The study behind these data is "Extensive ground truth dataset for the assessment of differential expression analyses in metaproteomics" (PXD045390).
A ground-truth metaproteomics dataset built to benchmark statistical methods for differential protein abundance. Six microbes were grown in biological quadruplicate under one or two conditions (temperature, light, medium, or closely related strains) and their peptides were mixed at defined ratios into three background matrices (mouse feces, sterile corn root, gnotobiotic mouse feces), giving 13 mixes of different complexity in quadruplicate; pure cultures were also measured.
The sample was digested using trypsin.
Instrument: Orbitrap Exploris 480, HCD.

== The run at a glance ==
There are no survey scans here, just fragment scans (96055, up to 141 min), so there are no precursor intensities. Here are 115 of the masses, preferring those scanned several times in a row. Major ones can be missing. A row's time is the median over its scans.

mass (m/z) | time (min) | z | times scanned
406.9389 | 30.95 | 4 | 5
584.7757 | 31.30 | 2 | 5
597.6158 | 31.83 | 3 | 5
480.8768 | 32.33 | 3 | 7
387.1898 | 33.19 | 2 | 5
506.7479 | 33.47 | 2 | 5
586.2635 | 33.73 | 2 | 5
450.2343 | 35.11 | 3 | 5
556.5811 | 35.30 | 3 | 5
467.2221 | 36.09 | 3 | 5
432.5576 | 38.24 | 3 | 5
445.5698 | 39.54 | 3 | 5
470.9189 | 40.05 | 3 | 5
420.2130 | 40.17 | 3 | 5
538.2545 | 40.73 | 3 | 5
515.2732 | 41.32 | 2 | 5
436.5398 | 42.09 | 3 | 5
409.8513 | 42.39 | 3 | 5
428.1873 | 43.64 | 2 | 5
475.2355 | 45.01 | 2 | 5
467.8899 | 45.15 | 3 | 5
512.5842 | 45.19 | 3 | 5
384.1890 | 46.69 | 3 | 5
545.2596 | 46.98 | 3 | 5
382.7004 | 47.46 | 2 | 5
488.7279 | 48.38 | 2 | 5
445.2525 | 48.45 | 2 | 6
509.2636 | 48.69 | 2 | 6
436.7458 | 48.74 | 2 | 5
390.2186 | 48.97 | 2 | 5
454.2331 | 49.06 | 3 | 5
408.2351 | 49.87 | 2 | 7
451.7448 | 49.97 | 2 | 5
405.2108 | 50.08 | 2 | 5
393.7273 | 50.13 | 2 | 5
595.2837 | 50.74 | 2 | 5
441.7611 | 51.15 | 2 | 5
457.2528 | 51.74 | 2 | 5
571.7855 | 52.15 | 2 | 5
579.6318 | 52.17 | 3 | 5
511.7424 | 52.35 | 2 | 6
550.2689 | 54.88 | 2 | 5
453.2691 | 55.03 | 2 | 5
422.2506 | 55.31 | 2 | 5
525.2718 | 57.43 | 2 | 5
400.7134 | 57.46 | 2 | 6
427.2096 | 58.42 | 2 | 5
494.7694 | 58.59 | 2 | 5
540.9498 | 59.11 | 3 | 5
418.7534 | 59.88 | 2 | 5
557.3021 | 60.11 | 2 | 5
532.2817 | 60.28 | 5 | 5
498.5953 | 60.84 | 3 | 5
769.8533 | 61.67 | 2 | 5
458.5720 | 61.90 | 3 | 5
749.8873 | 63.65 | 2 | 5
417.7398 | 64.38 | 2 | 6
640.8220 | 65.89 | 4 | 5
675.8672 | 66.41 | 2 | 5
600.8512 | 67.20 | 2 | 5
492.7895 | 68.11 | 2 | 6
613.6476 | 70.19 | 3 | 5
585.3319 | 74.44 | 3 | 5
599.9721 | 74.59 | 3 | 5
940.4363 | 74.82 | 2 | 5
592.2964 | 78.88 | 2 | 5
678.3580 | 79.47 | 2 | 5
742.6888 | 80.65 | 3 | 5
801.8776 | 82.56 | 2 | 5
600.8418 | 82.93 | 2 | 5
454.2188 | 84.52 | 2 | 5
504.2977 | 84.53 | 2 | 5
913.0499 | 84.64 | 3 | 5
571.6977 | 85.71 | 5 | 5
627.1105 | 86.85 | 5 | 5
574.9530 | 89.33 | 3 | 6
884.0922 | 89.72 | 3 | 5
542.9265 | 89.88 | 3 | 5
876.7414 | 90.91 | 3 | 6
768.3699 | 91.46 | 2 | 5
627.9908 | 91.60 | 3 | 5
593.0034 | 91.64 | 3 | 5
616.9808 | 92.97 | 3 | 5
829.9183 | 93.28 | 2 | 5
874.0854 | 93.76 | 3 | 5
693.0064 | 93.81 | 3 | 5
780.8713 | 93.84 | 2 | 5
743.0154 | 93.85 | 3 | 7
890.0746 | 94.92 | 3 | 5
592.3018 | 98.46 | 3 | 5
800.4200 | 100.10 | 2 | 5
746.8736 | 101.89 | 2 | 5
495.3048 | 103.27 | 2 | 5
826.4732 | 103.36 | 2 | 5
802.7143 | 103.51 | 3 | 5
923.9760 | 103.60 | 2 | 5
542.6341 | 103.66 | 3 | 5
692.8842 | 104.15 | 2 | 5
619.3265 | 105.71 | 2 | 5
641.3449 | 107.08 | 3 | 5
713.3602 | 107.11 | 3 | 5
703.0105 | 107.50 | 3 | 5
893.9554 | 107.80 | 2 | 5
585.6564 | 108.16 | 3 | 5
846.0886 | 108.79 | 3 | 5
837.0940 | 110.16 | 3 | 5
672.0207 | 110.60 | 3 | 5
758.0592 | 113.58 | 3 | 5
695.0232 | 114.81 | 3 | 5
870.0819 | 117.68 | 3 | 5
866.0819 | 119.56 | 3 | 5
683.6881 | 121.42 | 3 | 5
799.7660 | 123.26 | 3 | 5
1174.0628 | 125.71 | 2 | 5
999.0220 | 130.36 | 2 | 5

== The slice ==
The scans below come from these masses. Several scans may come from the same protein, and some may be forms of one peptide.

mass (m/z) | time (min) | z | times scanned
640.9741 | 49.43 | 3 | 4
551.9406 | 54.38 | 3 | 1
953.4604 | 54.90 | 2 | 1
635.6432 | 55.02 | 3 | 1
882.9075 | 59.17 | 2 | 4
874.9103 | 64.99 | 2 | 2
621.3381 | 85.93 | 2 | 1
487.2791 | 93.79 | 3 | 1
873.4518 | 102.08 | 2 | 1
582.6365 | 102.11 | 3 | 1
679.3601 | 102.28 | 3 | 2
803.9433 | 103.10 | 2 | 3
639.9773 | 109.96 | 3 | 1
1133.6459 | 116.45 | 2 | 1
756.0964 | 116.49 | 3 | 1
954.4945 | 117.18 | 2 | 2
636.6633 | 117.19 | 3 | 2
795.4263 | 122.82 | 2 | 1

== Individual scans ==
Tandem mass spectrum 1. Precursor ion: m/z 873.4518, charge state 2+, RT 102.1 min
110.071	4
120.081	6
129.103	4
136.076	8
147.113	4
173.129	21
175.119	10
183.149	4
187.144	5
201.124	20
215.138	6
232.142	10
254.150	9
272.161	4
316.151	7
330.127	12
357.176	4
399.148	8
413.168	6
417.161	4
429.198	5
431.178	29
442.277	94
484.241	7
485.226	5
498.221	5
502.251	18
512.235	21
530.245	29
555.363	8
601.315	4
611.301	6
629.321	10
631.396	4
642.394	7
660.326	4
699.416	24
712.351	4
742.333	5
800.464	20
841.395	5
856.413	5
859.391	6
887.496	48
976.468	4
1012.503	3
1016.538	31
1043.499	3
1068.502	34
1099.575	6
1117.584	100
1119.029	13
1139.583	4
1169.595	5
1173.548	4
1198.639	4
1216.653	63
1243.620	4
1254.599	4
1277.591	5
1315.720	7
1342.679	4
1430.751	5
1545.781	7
Sequence: SIDDVVTESTGSIPLGR [99%]
Protein: Short-chain dehydrogenase (pRL90210, Q1M945, Rhizobium johnstonii)
Fragment annotation: 173.129 (a2); 175.119 (y1); 201.124 (b2); 232.142 (y2); 316.151 (b3); 330.127 (internal-DDV); 413.168 (b4-H2O); 429.198 (internal-DDVV); 431.178 (b4); 442.277 (y4); 502.251 (a5); 512.235 (b5-H2O); 530.245 (b5); 555.363 (y5); 601.315 (a6); 611.301 (b6-H2O); 629.321 (b6); 642.394 (y6); 699.416 (y7); 712.351 (b7-H2O); 800.464 (y8); 841.395 (b8-H2O); 887.496 (y9); 1016.538 (y10); 1099.575 (y11-H2O); 1117.584 (y11); 1198.639 (y12-H2O); 1216.653 (y12); 1315.720 (y13); 1430.751 (y14); 1545.781 (y15)

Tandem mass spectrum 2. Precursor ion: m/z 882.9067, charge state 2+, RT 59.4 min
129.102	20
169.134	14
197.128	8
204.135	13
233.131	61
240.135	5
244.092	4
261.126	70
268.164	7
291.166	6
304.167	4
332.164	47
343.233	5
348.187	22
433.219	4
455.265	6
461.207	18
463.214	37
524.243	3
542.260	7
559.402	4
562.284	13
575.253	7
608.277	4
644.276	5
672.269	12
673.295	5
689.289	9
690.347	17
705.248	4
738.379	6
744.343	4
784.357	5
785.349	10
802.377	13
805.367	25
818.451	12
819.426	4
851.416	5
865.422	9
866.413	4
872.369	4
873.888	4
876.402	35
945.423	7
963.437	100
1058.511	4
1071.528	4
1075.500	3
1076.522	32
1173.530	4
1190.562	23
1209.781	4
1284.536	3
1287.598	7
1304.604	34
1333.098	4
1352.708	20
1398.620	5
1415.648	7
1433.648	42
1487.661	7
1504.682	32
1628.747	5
Sequence: M[Oxidation]LAENNLSADQVDGSGK [99%]
Protein: Dihydrolipoyllysine-residue succinyltransferase component of 2-oxoglutarate dehydrogenase complex (citM, Q1MAW6, Rhizobium johnstonii)
Fragment annotation: 129.102 (y1-H2O); 197.128 (b2-CH4SO); 204.135 (y2); 233.131 (a2); 244.092 (internal-EN); 261.126 (b2); 268.164 (b3-CH4SO); 291.166 (y3); 304.167 (a3); 332.164 (b3); 348.187 (y4); 461.207 (b4); 463.214 (y5); 562.284 (y6); 575.253 (b5); 672.269 (b6-NH3); 689.289 (b6); 690.347 (y7); 738.379 (b7-CH4SO); 784.357 (b7-H2O); 785.349 (b7-NH3); 802.377 (b7); 805.367 (y8); 876.402 (y9); 945.423 (y10-H2O); 963.437 (y10); 1058.511 (y11-H2O); 1076.522 (y11); 1173.530 (y12-NH3); 1190.562 (y12); 1304.604 (y13); 1415.648 (y14-H2O); 1433.648 (y14); 1487.661 (y15-NH3); 1504.682 (y15)

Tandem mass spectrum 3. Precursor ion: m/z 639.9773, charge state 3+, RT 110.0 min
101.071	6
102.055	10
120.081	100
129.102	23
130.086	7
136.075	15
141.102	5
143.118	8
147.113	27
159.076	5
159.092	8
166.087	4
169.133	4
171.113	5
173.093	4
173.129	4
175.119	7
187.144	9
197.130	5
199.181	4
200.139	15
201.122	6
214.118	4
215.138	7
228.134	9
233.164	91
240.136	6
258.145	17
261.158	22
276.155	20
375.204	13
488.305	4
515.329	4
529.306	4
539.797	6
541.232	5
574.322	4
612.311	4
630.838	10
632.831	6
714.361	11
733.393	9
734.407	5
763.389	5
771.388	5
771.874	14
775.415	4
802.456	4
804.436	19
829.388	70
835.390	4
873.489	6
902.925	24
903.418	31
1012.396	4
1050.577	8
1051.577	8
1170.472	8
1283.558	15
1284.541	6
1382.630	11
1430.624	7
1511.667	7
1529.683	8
Sequence: LFDDYADRFESALVEK [99%]
Protein: TPR repeat domain protein (RL0576, Q1MLT4, Rhizobium johnstonii)
Fragment annotation: 102.055 (E immonium); 120.081 (F immonium); 129.102 (y1-H2O); 130.086 (y1-NH3); 136.075 (Y immonium); 147.113 (y1); 159.076 (internal-SA); 233.164 (a2); 258.145 (y2-H2O); 261.158 (b2); 276.155 (y2); 488.305 (y4); 539.797 (y9^2+); 632.831 (y11^2+); 714.361 (y12^2+); 771.874 (y13^2+); 775.415 (y7); 829.388 (y14^2+); 902.925 (y15^2+); 1430.624 (b12)

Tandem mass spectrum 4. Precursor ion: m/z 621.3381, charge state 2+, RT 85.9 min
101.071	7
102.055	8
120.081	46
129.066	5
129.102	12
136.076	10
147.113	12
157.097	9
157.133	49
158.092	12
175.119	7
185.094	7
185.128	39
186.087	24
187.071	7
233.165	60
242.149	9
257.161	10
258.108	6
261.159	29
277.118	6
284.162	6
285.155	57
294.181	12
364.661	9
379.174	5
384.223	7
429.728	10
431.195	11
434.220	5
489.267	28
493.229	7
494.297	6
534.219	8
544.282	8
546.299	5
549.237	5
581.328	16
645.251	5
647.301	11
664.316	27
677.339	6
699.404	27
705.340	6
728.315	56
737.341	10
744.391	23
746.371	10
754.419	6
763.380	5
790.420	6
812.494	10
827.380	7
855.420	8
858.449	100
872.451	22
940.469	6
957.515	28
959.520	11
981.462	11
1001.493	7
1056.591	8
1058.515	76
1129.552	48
Sequence: NAVVPLVDVC[Carbamidomethyl]R [99%]
Protein: Magnesium transport protein CorA (corA, Q1M3B5, Rhizobium johnstonii)
Fragment annotation: 158.092 (a2); 175.119 (y1); 186.087 (b2); 257.161 (a3); 285.155 (b3); 384.223 (b4); 429.728 (y7^2+); 434.220 (y3); 858.449 (y7); 957.515 (y8); 1056.591 (y9)
Likely co-fragmented peptide: LFEPGSYELVPHDGM[Oxidation]R (3+), giving 261.159 (b2); 379.174 (y3); 728.315 (y6); 827.380 (y7); 940.469 (y8)

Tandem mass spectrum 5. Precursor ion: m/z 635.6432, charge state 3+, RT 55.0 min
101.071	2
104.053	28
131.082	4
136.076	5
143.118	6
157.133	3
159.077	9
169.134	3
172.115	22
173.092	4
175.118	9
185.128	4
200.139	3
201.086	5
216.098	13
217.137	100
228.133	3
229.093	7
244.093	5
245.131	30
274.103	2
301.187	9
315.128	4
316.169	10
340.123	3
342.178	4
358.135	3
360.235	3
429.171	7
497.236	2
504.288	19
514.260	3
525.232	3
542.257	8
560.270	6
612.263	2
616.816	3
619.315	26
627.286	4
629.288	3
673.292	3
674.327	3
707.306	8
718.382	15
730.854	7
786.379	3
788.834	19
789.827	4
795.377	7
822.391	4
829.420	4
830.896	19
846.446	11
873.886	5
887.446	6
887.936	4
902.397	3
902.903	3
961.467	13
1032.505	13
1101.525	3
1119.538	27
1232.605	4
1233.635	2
Sequence: MLAENNLSADQVDGSGKR [99%]
Protein: Dihydrolipoyllysine-residue succinyltransferase component of 2-oxoglutarate dehydrogenase complex (citM, Q1MAW6, Rhizobium johnstonii)
Fragment annotation: 101.071 (Q immonium); 104.053 (M immonium); 131.082 (internal-SA-CO); 157.133 (internal-LA-CO); 159.077 (internal-SA); 173.092 (internal-AE-CO); 175.118 (y1); 185.128 (internal-LA); 200.139 (internal-NL-CO); 201.086 (internal-AE); 216.098 (internal-EN-CO); 217.137 (a2); 228.133 (internal-NL); 229.093 (internal-NN); 244.093 (internal-EN); 245.131 (b2); 274.103 (internal-SAD); 315.128 (internal-AEN); 316.169 (b3); 340.123 (internal-ENN-H2O); 342.178 (internal-NNL); 358.135 (internal-ENN); 360.235 (y3); 429.171 (internal-AENN); 504.288 (y5); 560.270 (y11^2+); 616.816 (y12^2+); 619.315 (y6); 673.292 (b6); 718.382 (y7); 730.854 (y14^2+); 786.379 (b7); 795.377 (y15^2+); 829.420 (y8-NH3); 830.896 (y16^2+); 846.446 (y8); 887.446 (y17^2+); 961.467 (y9); 1032.505 (y10); 1101.525 (y11-H2O); 1119.538 (y11)

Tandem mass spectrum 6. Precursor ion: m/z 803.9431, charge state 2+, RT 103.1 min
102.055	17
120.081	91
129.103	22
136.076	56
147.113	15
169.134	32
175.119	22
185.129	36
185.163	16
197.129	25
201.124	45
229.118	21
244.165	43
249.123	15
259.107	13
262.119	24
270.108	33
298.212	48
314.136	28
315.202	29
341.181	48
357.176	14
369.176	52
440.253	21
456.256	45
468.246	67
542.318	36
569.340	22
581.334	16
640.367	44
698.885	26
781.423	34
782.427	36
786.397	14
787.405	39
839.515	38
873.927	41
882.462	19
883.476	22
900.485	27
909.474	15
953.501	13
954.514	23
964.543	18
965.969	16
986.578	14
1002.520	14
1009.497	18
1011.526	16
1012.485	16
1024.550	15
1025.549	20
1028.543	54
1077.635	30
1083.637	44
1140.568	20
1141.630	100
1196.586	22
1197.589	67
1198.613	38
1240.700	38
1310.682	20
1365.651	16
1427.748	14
Sequence: LALLGDAATPDLPPSR [99%]
Protein: TPR repeat domain protein (RL0576, Q1MLT4, Rhizobium johnstonii)
Fragment annotation: 175.119 (y1); 185.129 (b2); 298.212 (b3); 456.256 (y4); 468.246 (y9-H2O^2+); 569.340 (y5); 781.423 (y7); 882.462 (y8); 953.501 (y9); 1024.550 (y10); 1196.586 (y12)
Likely co-fragmented peptide: DGPVVIQLM[Oxidation]PEVAPK (2+), giving 147.113 (y1); 244.165 (y2); 270.108 (b3); 315.202 (y3); 369.176 (b4); 581.334 (b6); 640.367 (y6); 787.405 (y7); 900.485 (y8); 1028.543 (y9); 1141.630 (y10); 1240.700 (y11)

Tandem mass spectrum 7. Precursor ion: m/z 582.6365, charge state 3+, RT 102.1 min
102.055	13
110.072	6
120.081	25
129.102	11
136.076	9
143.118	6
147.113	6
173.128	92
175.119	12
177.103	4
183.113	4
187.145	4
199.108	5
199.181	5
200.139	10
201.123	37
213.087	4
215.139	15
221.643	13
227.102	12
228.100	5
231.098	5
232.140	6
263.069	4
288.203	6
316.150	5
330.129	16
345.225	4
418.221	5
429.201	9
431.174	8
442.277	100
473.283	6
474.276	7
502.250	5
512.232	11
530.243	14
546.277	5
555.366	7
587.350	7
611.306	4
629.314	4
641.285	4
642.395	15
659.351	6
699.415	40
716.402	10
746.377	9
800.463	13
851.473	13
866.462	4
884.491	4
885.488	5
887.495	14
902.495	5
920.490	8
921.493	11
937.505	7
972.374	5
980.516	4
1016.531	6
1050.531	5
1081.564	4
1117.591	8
Same neutral mass as scan 1, in a different charge state and at about the same time. The peaks in common include that scan's y4, y5, y6, y7, y8, y9, y10 and y11.
Sequence: SIDDVVTESTGSIPLGR [99%]
Protein: Short-chain dehydrogenase (pRL90210, Q1M945, Rhizobium johnstonii)
Fragment annotation: 102.055 (E immonium); 173.128 (a2); 175.119 (y1); 183.113 (b2-H2O); 201.123 (b2); 213.087 (internal-TE-H2O); 221.643 (y4^2+); 231.098 (internal-TE); 232.140 (y2); 316.150 (b3); 330.129 (internal-DDV); 345.225 (y3); 429.201 (internal-DDVV); 431.174 (b4); 442.277 (y4); 502.250 (a5); 512.232 (b5-H2O); 530.243 (b5); 555.366 (y5); 611.306 (b6-H2O); 629.314 (b6); 642.395 (y6); 699.415 (y7); 800.463 (y8); 887.495 (y9); 1016.531 (y10); 1117.591 (y11)

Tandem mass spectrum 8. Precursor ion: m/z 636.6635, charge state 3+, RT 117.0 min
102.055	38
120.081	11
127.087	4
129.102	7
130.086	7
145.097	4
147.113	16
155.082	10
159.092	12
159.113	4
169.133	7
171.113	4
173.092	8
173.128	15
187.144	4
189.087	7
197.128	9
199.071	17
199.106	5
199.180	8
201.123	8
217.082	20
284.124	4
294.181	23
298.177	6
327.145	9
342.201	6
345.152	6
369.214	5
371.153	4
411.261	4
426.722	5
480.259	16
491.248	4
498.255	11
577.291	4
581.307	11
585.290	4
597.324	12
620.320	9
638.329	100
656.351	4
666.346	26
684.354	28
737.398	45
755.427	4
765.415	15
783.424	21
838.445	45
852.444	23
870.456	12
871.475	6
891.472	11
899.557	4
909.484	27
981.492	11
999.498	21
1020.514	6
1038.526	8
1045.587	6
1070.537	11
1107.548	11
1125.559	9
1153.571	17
Sequence: VPTLGESVSEATVGTWFK [95%]
Protein: Dihydrolipoyllysine-residue succinyltransferase component of 2-oxoglutarate dehydrogenase complex (citM, Q1MAW6, Rhizobium johnstonii)
Fragment annotation: 102.055 (E immonium); 120.081 (F immonium); 129.102 (y1-H2O); 130.086 (y1-NH3); 145.097 (internal-AT-CO); 147.113 (y1); 155.082 (internal-AT-H2O); 159.092 (W immonium); 169.133 (a2); 171.113 (internal-LG); 173.092 (internal-AT); 173.128 (internal-TV-CO); 189.087 (internal-ES-CO); 197.128 (b2); 199.071 (internal-ES-H2O); 199.106 (internal-PT); 201.123 (internal-TV); 217.082 (internal-ES); 294.181 (y2); 298.177 (b3); 369.214 (internal-PTLG); 411.261 (b4); 480.259 (y3); 498.255 (internal-PTLGE); 581.307 (y4); 585.290 (internal-PTLGES); 597.324 (b6); 620.320 (y5-H2O); 638.329 (y5); 666.346 (b7-H2O); 684.354 (b7); 737.398 (y6); 755.427 (a8); 765.415 (b8-H2O); 783.424 (b8); 838.445 (y7); 852.444 (b9-H2O); 870.456 (b9); 891.472 (y8-H2O); 909.484 (y8); 981.492 (b10-H2O); 999.498 (b10); 1020.514 (y9-H2O); 1038.526 (y9); 1070.537 (b11); 1107.548 (y10-H2O); 1125.559 (y10); 1153.571 (b12-H2O)

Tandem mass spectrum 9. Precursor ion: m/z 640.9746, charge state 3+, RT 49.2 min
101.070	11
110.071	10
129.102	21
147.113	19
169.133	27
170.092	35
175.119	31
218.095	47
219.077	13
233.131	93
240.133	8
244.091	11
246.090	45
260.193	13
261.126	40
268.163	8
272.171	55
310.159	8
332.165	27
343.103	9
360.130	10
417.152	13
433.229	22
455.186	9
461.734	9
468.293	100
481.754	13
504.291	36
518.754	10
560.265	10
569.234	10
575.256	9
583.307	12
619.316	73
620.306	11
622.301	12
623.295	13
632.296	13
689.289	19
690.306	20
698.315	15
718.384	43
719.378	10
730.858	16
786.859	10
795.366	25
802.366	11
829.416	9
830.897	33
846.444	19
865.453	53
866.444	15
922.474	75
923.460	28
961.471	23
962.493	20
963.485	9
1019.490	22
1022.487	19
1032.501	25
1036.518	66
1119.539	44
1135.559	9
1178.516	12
Compared with scan 5, the neutral mass is about 15.99 Da heavier. Shared peaks include that scan's y8, y9, y10, y11, y11^2+, y14^2+, y15^2+ and y16^2+. Moved by the same mass: that scan's b2 to 261.126, b3 to 332.165, b6 to 689.289, b7 to 802.366.
Sequence: M[Oxidation]LAENNLSADQVDGSGKR [99%]
Protein: Dihydrolipoyllysine-residue succinyltransferase component of 2-oxoglutarate dehydrogenase complex (citM, Q1MAW6, Rhizobium johnstonii)
Fragment annotation: 101.070 (Q immonium); 175.119 (y1); 233.131 (a2); 261.126 (b2); 268.163 (b3-CH4SO); 310.159 (y6^2+); 332.165 (b3); 504.291 (y5); 560.265 (y11^2+); 575.256 (b5); 619.316 (y6); 689.289 (b6); 718.384 (y7); 730.858 (y14^2+); 786.859 (y15-NH3^2+); 795.366 (y15^2+); 802.366 (b7); 829.416 (y8-NH3); 830.897 (y16^2+); 846.444 (y8); 961.471 (y9); 1032.501 (y10); 1119.539 (y11)
Likely co-fragmented peptide: NMNGPQGDPVPR (2+), giving 246.090 (b2); 272.171 (y2); 417.152 (b4); 468.293 (y4); 865.453 (y8); 922.474 (y9); 1036.518 (y10)

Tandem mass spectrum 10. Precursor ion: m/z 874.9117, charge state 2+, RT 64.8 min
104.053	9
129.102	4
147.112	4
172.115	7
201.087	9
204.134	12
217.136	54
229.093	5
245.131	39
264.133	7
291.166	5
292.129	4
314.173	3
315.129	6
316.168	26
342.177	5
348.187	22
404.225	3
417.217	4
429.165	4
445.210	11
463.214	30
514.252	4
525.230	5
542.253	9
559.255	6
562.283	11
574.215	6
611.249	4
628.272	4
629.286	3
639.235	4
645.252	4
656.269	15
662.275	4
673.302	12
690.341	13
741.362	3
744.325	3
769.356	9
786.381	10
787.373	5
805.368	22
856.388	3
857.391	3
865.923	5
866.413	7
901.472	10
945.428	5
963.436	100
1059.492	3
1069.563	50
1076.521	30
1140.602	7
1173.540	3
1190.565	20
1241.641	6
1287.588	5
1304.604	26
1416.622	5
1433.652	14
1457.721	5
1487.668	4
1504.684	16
Compared with scan 2, the neutral mass is about 15.99 Da lighter. Shared peaks include that scan's y7, y8, y10, y11, y12, y13, y14 and y15. Moved by the same mass: that scan's b2 to 245.131, b3 to 316.168, b4 to 445.210, b5 to 559.255, b6 to 673.302.
Sequence: MLAENNLSADQVDGSGK [99%]
Protein: Dihydrolipoyllysine-residue succinyltransferase component of 2-oxoglutarate dehydrogenase complex (citM, Q1MAW6, Rhizobium johnstonii)
Fragment annotation: 104.053 (M immonium); 129.102 (y1-H2O); 147.112 (y1); 201.087 (internal-AE); 204.134 (y2); 217.136 (a2); 229.093 (internal-NN); 245.131 (b2); 291.166 (y3); 314.173 (internal-LAE); 315.129 (internal-AEN); 316.168 (b3); 342.177 (internal-NNL); 348.187 (y4); 417.217 (a4); 445.210 (b4); 463.214 (y5); 559.255 (b5); 562.283 (y6); 656.269 (b6-NH3); 673.302 (b6); 690.341 (y7); 769.356 (b7-NH3); 786.381 (b7); 805.368 (y8); 856.388 (b8-NH3); 857.391 (b8-NH3 M+1); 945.428 (y10-H2O); 963.436 (y10); 1076.521 (y11); 1173.540 (y12-NH3); 1190.565 (y12); 1287.588 (y13-NH3); 1304.604 (y13); 1416.622 (y14-NH3); 1433.652 (y14); 1487.668 (y15-NH3); 1504.684 (y15)
Likely co-fragmented peptide: QYSETAPAPITADASAR (2+), giving 292.129 (b2); 404.225 (y4); 901.472 (y9); 1069.563 (y11); 1140.602 (y12); 1241.641 (y13); 1457.721 (y15)

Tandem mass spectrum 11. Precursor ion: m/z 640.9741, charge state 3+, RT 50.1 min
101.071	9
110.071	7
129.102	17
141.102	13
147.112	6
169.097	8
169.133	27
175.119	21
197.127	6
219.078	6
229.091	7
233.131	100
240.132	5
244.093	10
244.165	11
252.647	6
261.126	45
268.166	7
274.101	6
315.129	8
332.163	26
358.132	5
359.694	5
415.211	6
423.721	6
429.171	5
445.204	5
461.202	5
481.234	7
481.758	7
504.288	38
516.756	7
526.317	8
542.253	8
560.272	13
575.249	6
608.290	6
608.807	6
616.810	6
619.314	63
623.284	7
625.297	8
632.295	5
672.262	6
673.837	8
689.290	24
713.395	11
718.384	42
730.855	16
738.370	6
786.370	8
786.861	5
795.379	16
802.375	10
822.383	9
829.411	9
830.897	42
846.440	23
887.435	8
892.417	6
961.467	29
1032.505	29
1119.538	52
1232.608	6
Same precursor as scan 9. Recurring here: that scan's y8, y9, y10, y11, y11^2+, y14^2+, y15^2+ and y16^2+.
Sequence: M[Oxidation]LAENNLSADQVDGSGKR [99%]
Protein: Dihydrolipoyllysine-residue succinyltransferase component of 2-oxoglutarate dehydrogenase complex (citM, Q1MAW6, Rhizobium johnstonii)
Fragment annotation: 101.071 (Q immonium); 175.119 (y1); 197.127 (b2-CH4SO); 229.091 (internal-NN); 233.131 (a2); 244.093 (internal-EN); 252.647 (y5^2+); 261.126 (b2); 268.166 (b3-CH4SO); 274.101 (internal-SAD); 315.129 (internal-AEN); 332.163 (b3); 358.132 (internal-ENN); 359.694 (y7^2+); 415.211 (y8-NH3^2+); 423.721 (y8^2+); 429.171 (internal-AENN); 461.202 (b4); 481.234 (y9^2+); 504.288 (y5); 516.756 (y10^2+); 560.272 (y11^2+); 575.249 (b5); 616.810 (y12^2+); 619.314 (y6); 672.262 (b6-NH3); 673.837 (y13^2+); 689.290 (b6); 718.384 (y7); 730.855 (y14^2+); 786.370 (y15-H2O^2+); 786.861 (y15-NH3^2+); 795.379 (y15^2+); 802.375 (b7); 822.383 (y16-NH3^2+); 829.411 (y8-NH3); 830.897 (y16^2+); 846.440 (y8); 887.435 (y17^2+); 961.467 (y9); 1032.505 (y10); 1119.538 (y11); 1232.608 (y12)

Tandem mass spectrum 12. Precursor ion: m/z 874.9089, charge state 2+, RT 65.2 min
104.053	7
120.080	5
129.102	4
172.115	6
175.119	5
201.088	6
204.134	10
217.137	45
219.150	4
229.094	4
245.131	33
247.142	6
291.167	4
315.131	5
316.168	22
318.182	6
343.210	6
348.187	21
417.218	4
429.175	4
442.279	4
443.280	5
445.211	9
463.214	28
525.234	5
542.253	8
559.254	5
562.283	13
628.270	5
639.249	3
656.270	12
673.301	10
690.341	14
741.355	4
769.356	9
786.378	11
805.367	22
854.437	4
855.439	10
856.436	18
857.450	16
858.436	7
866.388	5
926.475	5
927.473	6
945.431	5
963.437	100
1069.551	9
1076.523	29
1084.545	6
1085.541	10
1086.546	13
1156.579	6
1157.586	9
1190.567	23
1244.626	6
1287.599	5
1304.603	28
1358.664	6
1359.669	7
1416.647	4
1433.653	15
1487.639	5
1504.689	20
Same precursor as scan 10 and at about the same time. The peaks in common include scan 10's y7, y8, y10, y11, y12, y13, y14 and y15.
Sequence: MLAENNLSADQVDGSGK [99%]
Protein: Dihydrolipoyllysine-residue succinyltransferase component of 2-oxoglutarate dehydrogenase complex (citM, Q1MAW6, Rhizobium johnstonii)
Fragment annotation: 104.053 (M immonium); 129.102 (y1-H2O); 201.088 (internal-AE); 204.134 (y2); 217.137 (a2); 229.094 (internal-NN); 245.131 (b2); 291.167 (y3); 315.131 (internal-AEN); 316.168 (b3); 348.187 (y4); 417.218 (a4); 429.175 (internal-AENN); 445.211 (b4); 463.214 (y5); 559.254 (b5); 562.283 (y6); 656.270 (b6-NH3); 673.301 (b6); 690.341 (y7); 769.356 (b7-NH3); 786.378 (b7); 805.367 (y8); 866.388 (precursor-NH3^2+); 945.431 (y10-H2O); 963.437 (y10); 1076.523 (y11); 1190.567 (y12); 1304.603 (y13); 1433.653 (y14); 1504.689 (y15)

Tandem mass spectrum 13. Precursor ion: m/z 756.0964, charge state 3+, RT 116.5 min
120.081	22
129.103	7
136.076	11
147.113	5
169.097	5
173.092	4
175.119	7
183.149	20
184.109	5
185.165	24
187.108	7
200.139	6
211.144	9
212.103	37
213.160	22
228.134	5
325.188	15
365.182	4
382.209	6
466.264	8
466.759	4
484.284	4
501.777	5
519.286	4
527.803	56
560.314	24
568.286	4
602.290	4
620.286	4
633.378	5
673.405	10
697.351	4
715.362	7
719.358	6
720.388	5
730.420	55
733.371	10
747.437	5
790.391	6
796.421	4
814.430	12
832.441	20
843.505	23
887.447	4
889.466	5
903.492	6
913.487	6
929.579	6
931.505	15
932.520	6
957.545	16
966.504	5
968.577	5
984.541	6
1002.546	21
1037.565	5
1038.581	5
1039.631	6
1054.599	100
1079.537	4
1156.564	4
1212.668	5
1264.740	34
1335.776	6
Sequence: IVTSTSSGVVAPIPNLGISNALR [99%]
Protein: Short-chain dehydrogenase (pRL90210, Q1M945, Rhizobium johnstonii)
Fragment annotation: 169.097 (internal-AP); 175.119 (y1); 183.149 (internal-PI-CO); 184.109 (internal-PN-CO); 185.165 (a2); 200.139 (internal-NL-CO); 211.144 (internal-PI); 212.103 (internal-PN); 213.160 (b2); 228.134 (internal-NL); 325.188 (internal-IPN); 382.209 (internal-PNLG); 519.286 (y10-NH3^2+); 527.803 (y10^2+); 560.314 (y5); 673.405 (y6); 715.362 (b8-H2O); 730.420 (y7); 733.371 (b8); 814.430 (b9-H2O); 832.441 (b9); 843.505 (y8); 931.505 (b10); 957.545 (y9); 984.541 (b11-H2O); 1002.546 (b11); 1037.565 (y10-NH3); 1054.599 (y10); 1264.740 (y12); 1335.776 (y13)

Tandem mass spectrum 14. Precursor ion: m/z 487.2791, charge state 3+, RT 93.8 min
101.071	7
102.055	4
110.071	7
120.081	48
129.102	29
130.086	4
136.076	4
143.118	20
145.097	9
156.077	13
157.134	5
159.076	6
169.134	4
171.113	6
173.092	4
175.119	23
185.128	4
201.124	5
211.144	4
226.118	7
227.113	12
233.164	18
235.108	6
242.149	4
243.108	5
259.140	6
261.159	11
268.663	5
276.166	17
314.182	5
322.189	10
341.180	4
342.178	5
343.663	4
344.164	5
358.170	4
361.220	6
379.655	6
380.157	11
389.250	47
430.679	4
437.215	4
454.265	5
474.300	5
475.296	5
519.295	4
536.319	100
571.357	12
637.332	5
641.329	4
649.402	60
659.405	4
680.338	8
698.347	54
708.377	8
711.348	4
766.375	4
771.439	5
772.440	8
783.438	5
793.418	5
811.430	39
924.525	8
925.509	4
Sequence: DGGKPVSGILFLTR [99%]
Protein: TPR repeat domain protein (RL0576, Q1MLT4, Rhizobium johnstonii)
Fragment annotation: 120.081 (F immonium); 143.118 (internal-GI-CO); 171.113 (internal-GI); 175.119 (y1); 233.164 (internal-LF-CO); 259.140 (y2-NH3); 261.159 (internal-LF); 268.663 (y4^2+); 276.166 (y2); 341.180 (internal-PVSG); 358.170 (b4); 389.250 (y3); 437.215 (b5-H2O); 454.265 (internal-PVSGI); 519.295 (y4-NH3); 536.319 (y4); 641.329 (b7); 649.402 (y5); 680.338 (b8-H2O); 698.347 (b8); 783.438 (a9); 793.418 (b9-H2O); 811.430 (b9)

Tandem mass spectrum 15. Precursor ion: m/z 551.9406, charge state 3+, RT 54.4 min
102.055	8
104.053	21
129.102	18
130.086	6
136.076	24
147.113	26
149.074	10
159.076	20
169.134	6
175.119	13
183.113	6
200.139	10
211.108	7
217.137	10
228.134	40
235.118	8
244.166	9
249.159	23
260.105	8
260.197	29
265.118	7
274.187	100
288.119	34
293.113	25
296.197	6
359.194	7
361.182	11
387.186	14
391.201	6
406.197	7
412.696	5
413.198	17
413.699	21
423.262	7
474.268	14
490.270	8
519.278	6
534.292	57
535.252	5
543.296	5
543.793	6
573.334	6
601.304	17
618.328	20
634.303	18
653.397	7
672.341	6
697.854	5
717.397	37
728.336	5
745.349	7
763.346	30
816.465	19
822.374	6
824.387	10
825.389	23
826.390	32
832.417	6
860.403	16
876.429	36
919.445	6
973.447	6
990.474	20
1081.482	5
Sequence: MQPHQLSSGDVIADR [90%]
Protein: TPR repeat domain protein (RL0576, Q1MLT4, Rhizobium johnstonii)
Fragment annotation: 104.053 (M immonium); 175.119 (y1); 260.105 (b2); 361.182 (y3); 474.268 (y4); 573.334 (y5); 697.854 (y13^2+); 832.417 (y8); 919.445 (y9); 1081.482 (b10)
Likely co-fragmented peptide: INIEDDGTVK (2+), giving 147.113 (y1); 228.134 (b2); 519.278 (y5); 634.303 (y6); 763.346 (y7); 876.429 (y8); 990.474 (y9)

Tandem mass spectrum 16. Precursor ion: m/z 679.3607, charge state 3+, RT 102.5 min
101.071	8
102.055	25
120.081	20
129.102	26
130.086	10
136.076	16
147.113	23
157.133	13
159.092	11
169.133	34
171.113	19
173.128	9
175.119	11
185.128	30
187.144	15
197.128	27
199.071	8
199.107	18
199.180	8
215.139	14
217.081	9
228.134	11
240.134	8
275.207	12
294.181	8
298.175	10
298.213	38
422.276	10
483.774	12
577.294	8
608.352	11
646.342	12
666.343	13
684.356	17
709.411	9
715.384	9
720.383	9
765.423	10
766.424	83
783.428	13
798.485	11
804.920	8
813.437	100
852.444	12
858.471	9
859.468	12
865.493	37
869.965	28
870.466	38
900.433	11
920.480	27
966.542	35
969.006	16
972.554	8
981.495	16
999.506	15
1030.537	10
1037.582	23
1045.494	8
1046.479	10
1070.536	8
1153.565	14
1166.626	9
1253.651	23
Compared with scan 8, this peptide measures about 128.09 Da heavier. Shared peaks include scan 8's b2, b3, b7, b8, b9, b10, b11 and y1. Shifted by that mass: scan 8's y2 to 422.276 (y3 here), y3 to 608.352 (y4 here), y4 to 709.411 (y5 here), y5 to 766.424 (y6 here), y6 to 865.493 (y7 here).
Sequence: VPTLGESVSEATVGTWFKK [99%]
Protein: Dihydrolipoyllysine-residue succinyltransferase component of 2-oxoglutarate dehydrogenase complex (citM, Q1MAW6, Rhizobium johnstonii)
Fragment annotation: 102.055 (E immonium); 120.081 (F immonium); 129.102 (y1-H2O); 130.086 (y1-NH3); 147.113 (y1); 159.092 (W immonium); 169.133 (a2); 171.113 (internal-LG); 187.144 (internal-TL-CO); 197.128 (b2); 199.071 (internal-ES-H2O); 199.107 (internal-PT); 215.139 (internal-TL); 217.081 (internal-ES); 275.207 (y2); 298.175 (b3); 422.276 (y3); 483.774 (y8^2+); 608.352 (y4); 646.342 (y18^3+); 666.343 (b7-H2O); 684.356 (b7); 709.411 (y5); 720.383 (y13^2+); 766.424 (y6); 783.428 (b8); 852.444 (b9-H2O); 865.493 (y7); 870.466 (b9); 920.480 (y17^2+); 966.542 (y8); 969.006 (y18^2+); 981.495 (b10-H2O); 999.506 (b10); 1037.582 (y9); 1070.536 (b11); 1153.565 (b12-H2O); 1166.626 (y10); 1253.651 (y11)

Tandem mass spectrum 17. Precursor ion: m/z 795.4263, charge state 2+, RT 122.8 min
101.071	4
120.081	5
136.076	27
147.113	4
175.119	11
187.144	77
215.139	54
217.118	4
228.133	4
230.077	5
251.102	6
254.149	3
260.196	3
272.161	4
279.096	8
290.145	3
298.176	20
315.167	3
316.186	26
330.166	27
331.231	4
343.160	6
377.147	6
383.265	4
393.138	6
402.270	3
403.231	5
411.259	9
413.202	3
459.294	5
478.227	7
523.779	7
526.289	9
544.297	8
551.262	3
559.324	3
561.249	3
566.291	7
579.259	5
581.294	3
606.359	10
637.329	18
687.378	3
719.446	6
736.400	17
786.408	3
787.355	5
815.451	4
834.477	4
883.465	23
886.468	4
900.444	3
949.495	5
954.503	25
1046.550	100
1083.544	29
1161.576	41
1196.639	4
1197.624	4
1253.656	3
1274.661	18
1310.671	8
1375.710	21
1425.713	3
Sequence: TLTLDPDDIFGAALK [99%]
Protein: TPR repeat domain protein (RL0576, Q1MLT4, Rhizobium johnstonii)
Fragment annotation: 120.081 (F immonium); 147.113 (y1); 187.144 (a2); 215.139 (b2); 260.196 (y2); 298.176 (b3-H2O); 316.186 (b3); 330.166 (internal-TLD); 331.231 (y3); 402.270 (y4); 411.259 (b4-H2O); 459.294 (y5); 523.779 (y10^2+); 526.289 (b5-H2O); 544.297 (b5); 581.294 (y11^2+); 606.359 (y6); 719.446 (y7); 834.477 (y8); 949.495 (y9); 1046.550 (y10); 1161.576 (y11); 1274.661 (y12); 1375.710 (y13); 1425.713 (b14-H2O)
Likely co-fragmented peptide: YDGGLEAFVAYLDR (2+), giving 175.119 (y1); 279.096 (b2); 290.145 (y2); 393.138 (b4); 403.231 (y3); 566.291 (y4); 637.329 (y5); 736.400 (y6); 883.465 (y7); 954.503 (y8); 1083.544 (y9); 1253.656 (y11); 1310.671 (y12)

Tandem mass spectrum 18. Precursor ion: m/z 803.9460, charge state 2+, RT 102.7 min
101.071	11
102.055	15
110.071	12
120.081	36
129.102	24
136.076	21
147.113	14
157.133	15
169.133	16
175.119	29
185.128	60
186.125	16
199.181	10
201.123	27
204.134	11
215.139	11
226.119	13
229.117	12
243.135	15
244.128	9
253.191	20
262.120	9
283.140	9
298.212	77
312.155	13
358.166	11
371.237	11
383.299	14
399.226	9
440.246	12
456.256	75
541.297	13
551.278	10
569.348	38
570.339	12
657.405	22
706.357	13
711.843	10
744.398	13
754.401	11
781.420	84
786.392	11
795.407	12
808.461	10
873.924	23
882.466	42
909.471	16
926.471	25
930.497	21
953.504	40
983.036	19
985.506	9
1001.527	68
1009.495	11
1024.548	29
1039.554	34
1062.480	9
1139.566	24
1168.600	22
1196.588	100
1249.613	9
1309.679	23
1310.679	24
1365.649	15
The same precursor as scan 6 and at about the same time. Recurring here: that scan's b3, y1, y4, y7, y8, y9, y10 and y12.
Sequence: LALLGDAATPDLPPSR [99%]
Protein: TPR repeat domain protein (RL0576, Q1MLT4, Rhizobium johnstonii)
Fragment annotation: 157.133 (a2); 175.119 (y1); 185.128 (b2); 201.123 (internal-DL-CO); 226.119 (internal-AAT-H2O); 229.117 (internal-DL); 244.128 (internal-AAT); 298.212 (b3); 399.226 (internal-LLGD); 456.256 (y4); 781.420 (y7); 808.461 (b9-H2O); 882.466 (y8); 953.504 (y9); 1024.548 (y10); 1139.566 (y11); 1196.588 (y12); 1309.679 (y13); 1310.679 (y13 M+1)

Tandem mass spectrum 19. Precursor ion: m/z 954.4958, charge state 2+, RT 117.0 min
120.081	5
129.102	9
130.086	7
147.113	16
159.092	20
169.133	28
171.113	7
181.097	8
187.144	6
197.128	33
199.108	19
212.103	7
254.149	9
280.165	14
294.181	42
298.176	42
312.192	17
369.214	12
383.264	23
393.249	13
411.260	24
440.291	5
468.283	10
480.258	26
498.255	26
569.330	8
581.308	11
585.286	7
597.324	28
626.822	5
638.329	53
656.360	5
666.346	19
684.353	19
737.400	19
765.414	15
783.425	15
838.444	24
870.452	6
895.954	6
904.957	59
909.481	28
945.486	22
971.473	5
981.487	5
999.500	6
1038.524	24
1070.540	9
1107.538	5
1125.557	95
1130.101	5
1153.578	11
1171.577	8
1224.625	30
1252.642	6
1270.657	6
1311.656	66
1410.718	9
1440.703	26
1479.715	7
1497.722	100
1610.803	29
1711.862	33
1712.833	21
The same neutral mass as scan 8, at another charge and at about the same time. Shared peaks include scan 8's y3, y4, y5, y6, y7, y8, y9 and y10.
Sequence: VPTLGESVSEATVGTWFK [99%]
Protein: Dihydrolipoyllysine-residue succinyltransferase component of 2-oxoglutarate dehydrogenase complex (citM, Q1MAW6, Rhizobium johnstonii)
Fragment annotation: 120.081 (F immonium); 129.102 (y1-H2O); 130.086 (y1-NH3); 147.113 (y1); 159.092 (W immonium); 169.133 (a2); 171.113 (internal-LG); 181.097 (internal-PT-H2O); 197.128 (b2); 199.108 (internal-PT); 280.165 (b3-H2O); 294.181 (y2); 298.176 (b3); 312.192 (internal-PTL); 369.214 (internal-PTLG); 383.264 (a4); 393.249 (b4-H2O); 411.260 (b4); 468.283 (b5); 480.258 (y3); 498.255 (internal-PTLGE); 569.330 (a6); 581.308 (y4); 585.286 (internal-PTLGES); 597.324 (b6); 638.329 (y5); 656.360 (a7); 666.346 (b7-H2O); 684.353 (b7); 737.400 (y6); 765.414 (b8-H2O); 783.425 (b8); 838.444 (y7); 870.452 (b9); 895.954 (y17-H2O^2+); 904.957 (y17^2+); 909.481 (y8); 945.486 (precursor-H2O^2+); 981.487 (b10-H2O); 999.500 (b10); 1038.524 (y9); 1070.540 (b11); 1107.538 (y10-H2O); 1125.557 (y10); 1153.578 (b12-H2O); 1171.577 (b12); 1224.625 (y11); 1252.642 (b13-H2O); 1270.657 (b13); 1311.656 (y12); 1410.718 (b15-H2O); 1440.703 (y13); 1479.715 (y14-H2O); 1497.722 (y14); 1610.803 (y15); 1711.862 (y16)

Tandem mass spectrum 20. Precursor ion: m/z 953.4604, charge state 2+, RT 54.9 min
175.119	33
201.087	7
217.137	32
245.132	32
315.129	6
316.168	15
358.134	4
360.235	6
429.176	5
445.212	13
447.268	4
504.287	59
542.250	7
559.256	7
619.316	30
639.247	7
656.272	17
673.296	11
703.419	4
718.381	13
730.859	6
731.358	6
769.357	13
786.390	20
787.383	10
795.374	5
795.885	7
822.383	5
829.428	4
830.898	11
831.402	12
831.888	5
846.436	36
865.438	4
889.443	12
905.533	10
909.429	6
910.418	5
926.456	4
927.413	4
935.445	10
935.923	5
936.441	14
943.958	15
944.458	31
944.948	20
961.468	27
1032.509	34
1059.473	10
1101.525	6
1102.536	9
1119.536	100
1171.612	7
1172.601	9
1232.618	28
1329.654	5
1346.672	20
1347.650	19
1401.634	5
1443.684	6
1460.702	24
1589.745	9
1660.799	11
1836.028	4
Sequence: MLAENNLSADQVDGSGKR picked at isotope +1 [99%]
Protein: Dihydrolipoyllysine-residue succinyltransferase component of 2-oxoglutarate dehydrogenase complex (citM, Q1MAW6, Rhizobium johnstonii)
Fragment annotation: 175.119 (y1); 201.087 (internal-AE); 217.137 (a2); 245.132 (b2); 315.129 (internal-AEN); 316.168 (b3); 358.134 (internal-ENN); 360.235 (y3); 445.212 (b4); 447.268 (y4); 504.287 (y5); 559.256 (b5); 619.316 (y6); 656.272 (b6-NH3); 673.296 (b6); 718.381 (y7); 730.859 (y14^2+); 731.358 (y14^2+ M+1); 769.357 (b7-NH3); 786.390 (b7); 795.374 (y15^2+); 822.383 (y16-NH3^2+); 829.428 (y8-NH3); 830.898 (y16^2+); 831.402 (y16^2+ M+1); 846.436 (y8); 926.456 (b9-H2O); 927.413 (b9-NH3); 943.958 (precursor-H2O^2+); 944.458 (b9); 961.468 (y9); 1032.509 (y10); 1059.473 (b10); 1101.525 (y11-H2O); 1102.536 (y11-H2O M+1); 1119.536 (y11); 1232.618 (y12); 1329.654 (y13-NH3); 1346.672 (y13); 1401.634 (b13); 1443.684 (y14-NH3); 1460.702 (y14); 1589.745 (y15); 1660.799 (y16)

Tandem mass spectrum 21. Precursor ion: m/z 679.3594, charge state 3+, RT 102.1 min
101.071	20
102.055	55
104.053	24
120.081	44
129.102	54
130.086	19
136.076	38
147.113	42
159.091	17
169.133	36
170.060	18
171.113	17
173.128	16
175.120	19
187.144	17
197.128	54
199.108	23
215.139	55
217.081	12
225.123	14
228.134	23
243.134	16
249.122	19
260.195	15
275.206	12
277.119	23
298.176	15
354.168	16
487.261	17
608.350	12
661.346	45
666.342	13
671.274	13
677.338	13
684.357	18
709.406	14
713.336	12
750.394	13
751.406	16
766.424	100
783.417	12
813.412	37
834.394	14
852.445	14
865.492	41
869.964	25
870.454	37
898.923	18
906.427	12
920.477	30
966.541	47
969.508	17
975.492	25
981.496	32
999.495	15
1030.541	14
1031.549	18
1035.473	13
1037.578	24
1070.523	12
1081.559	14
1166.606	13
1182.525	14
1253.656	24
The same precursor as scan 16 and at about the same time. Recurring here: scan 16's y5, y6, y7, y8, y9, y10, y11 and y17^2+.
Sequence: VPTLGESVSEATVGTWFKK [99%]
Protein: Dihydrolipoyllysine-residue succinyltransferase component of 2-oxoglutarate dehydrogenase complex (citM, Q1MAW6, Rhizobium johnstonii)
Fragment annotation: 102.055 (E immonium); 120.081 (F immonium); 129.102 (y1-H2O); 130.086 (y1-NH3); 147.113 (y1); 159.091 (W immonium); 169.133 (a2); 171.113 (internal-LG); 187.144 (internal-TL-CO); 197.128 (b2); 199.108 (internal-PT); 215.139 (internal-TL); 217.081 (internal-ES); 275.206 (y2); 298.176 (b3); 608.350 (y4); 666.342 (b7-H2O); 684.357 (b7); 709.406 (y5); 766.424 (y6); 783.417 (b8); 813.412 (y15^2+); 852.445 (b9-H2O); 865.492 (y7); 869.964 (y16^2+); 870.454 (b9); 920.477 (y17^2+); 966.541 (y8); 981.496 (b10-H2O); 999.495 (b10); 1037.578 (y9); 1070.523 (b11); 1166.606 (y10); 1253.656 (y11)

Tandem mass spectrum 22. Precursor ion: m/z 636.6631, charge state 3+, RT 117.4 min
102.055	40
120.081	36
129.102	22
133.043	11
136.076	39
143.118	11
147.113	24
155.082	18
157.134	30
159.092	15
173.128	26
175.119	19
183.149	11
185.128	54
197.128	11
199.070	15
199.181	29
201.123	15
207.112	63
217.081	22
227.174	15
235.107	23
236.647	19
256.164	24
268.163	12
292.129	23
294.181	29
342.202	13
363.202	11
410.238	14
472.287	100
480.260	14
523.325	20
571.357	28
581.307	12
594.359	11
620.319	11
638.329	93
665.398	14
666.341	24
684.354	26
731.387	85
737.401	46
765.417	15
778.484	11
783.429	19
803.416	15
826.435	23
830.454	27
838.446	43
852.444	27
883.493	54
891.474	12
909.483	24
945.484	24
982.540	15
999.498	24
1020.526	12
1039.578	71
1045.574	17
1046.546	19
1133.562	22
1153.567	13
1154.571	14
Same precursor as scan 8 and at about the same time. Recurring here: that scan's y1, y2, y3, y4, y5, y6, y7 and y8.
Sequence: VPTLGESVSEATVGTWFK [99%]
Protein: Dihydrolipoyllysine-residue succinyltransferase component of 2-oxoglutarate dehydrogenase complex (citM, Q1MAW6, Rhizobium johnstonii)
Fragment annotation: 102.055 (E immonium); 120.081 (F immonium); 129.102 (y1-H2O); 147.113 (y1); 159.092 (W immonium); 197.128 (b2); 294.181 (y2); 480.260 (y3); 581.307 (y4); 620.319 (y5-H2O); 638.329 (y5); 666.341 (b7-H2O); 684.354 (b7); 737.401 (y6); 765.417 (b8-H2O); 783.429 (b8); 838.446 (y7); 852.444 (b9-H2O); 891.474 (y8-H2O); 909.483 (y8); 999.498 (b10); 1153.567 (b12-H2O); 1154.571 (b12-H2O M+1)

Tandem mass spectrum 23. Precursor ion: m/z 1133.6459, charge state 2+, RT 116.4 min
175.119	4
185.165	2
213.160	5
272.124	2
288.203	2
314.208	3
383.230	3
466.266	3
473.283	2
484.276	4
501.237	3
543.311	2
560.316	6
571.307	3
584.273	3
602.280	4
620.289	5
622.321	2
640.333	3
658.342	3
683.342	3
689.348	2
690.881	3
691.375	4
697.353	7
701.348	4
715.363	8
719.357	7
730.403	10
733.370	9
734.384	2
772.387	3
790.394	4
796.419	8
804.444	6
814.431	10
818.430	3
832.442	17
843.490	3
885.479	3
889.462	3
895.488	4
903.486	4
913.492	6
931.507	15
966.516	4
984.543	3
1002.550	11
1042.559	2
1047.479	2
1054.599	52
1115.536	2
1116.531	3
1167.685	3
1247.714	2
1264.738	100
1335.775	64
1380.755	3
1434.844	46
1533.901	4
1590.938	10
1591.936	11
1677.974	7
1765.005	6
Same neutral mass as scan 13, at another charge and at about the same time. The peaks in common include that scan's b9, b10, b11, y1, y5, y10, y12 and y13.
Sequence: IVTSTSSGVVAPIPNLGISNALR [99%]
Protein: Short-chain dehydrogenase (pRL90210, Q1M945, Rhizobium johnstonii)
Fragment annotation: 175.119 (y1); 185.165 (a2); 213.160 (b2); 288.203 (y2); 314.208 (b3); 383.230 (b4-H2O); 473.283 (y4); 484.276 (b5-H2O); 560.316 (y5); 571.307 (b6-H2O); 658.342 (b7-H2O); 715.363 (b8-H2O); 733.370 (b8); 804.444 (a9); 814.431 (b9-H2O); 832.442 (b9); 913.492 (b10-H2O); 931.507 (b10); 984.543 (b11-H2O); 1002.550 (b11); 1054.599 (y10); 1167.685 (y11); 1247.714 (y12-NH3); 1264.738 (y12); 1335.775 (y13); 1434.844 (y14); 1533.901 (y15); 1590.938 (y16); 1591.936 (y16 M+1); 1677.974 (y17); 1765.005 (y18)

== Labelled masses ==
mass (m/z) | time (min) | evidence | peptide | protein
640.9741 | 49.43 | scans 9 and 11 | M[Oxidation]LAENNLSADQVDGSGKR | citM
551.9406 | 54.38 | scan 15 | MQPHQLSSGDVIADR | TPR repeat domain protein (Q1MLT4)
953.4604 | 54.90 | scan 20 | MLAENNLSADQVDGSGKR picked at isotope +1 | citM
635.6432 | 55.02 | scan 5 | MLAENNLSADQVDGSGKR | citM
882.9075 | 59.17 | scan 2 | M[Oxidation]LAENNLSADQVDGSGK | citM
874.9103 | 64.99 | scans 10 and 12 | MLAENNLSADQVDGSGK | citM
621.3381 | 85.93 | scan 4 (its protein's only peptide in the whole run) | NAVVPLVDVC[Carbamidomethyl]R | corA (rests on one peptide)
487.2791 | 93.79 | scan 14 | DGGKPVSGILFLTR | TPR repeat domain protein (Q1MLT4)
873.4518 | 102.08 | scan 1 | SIDDVVTESTGSIPLGR | Short-chain dehydrogenase (Q1M945)
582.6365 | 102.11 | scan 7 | SIDDVVTESTGSIPLGR | Short-chain dehydrogenase (Q1M945)
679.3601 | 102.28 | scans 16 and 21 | VPTLGESVSEATVGTWFKK | citM
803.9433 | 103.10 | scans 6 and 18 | LALLGDAATPDLPPSR | TPR repeat domain protein (Q1MLT4)
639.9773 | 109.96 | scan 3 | LFDDYADRFESALVEK | TPR repeat domain protein (Q1MLT4)
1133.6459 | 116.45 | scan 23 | IVTSTSSGVVAPIPNLGISNALR | Short-chain dehydrogenase (Q1M945)
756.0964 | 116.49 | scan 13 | IVTSTSSGVVAPIPNLGISNALR | Short-chain dehydrogenase (Q1M945)
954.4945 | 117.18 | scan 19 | VPTLGESVSEATVGTWFK | citM
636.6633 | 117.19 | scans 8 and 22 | VPTLGESVSEATVGTWFK | citM
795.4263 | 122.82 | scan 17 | TLTLDPDDIFGAALK | TPR repeat domain protein (Q1MLT4)

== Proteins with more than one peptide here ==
- Scans 1, 7, 13 and 23: 2 peptides of Short-chain dehydrogenase (pRL90210, Q1M945, Rhizobium johnstonii). These scans cover residues 138-160 and 208-224 of its 261 residues.
- Scans 2, 5, 8, 9, 10, 11, 12, 16, 19, 20, 21 and 22: 4 peptides of Dihydrolipoyllysine-residue succinyltransferase component of 2-oxoglutarate dehydrogenase complex (citM, Q1MAW6, Rhizobium johnstonii). These scans cover residues 7-25 and 137-154 of its 425 residues.
- Scans 3, 6, 14, 15, 17 and 18: 5 peptides of TPR repeat domain protein (RL0576, Q1MLT4, Rhizobium johnstonii). These scans cover residues 1-15, 73-103, 108-123 and 294-307 of its 310 residues.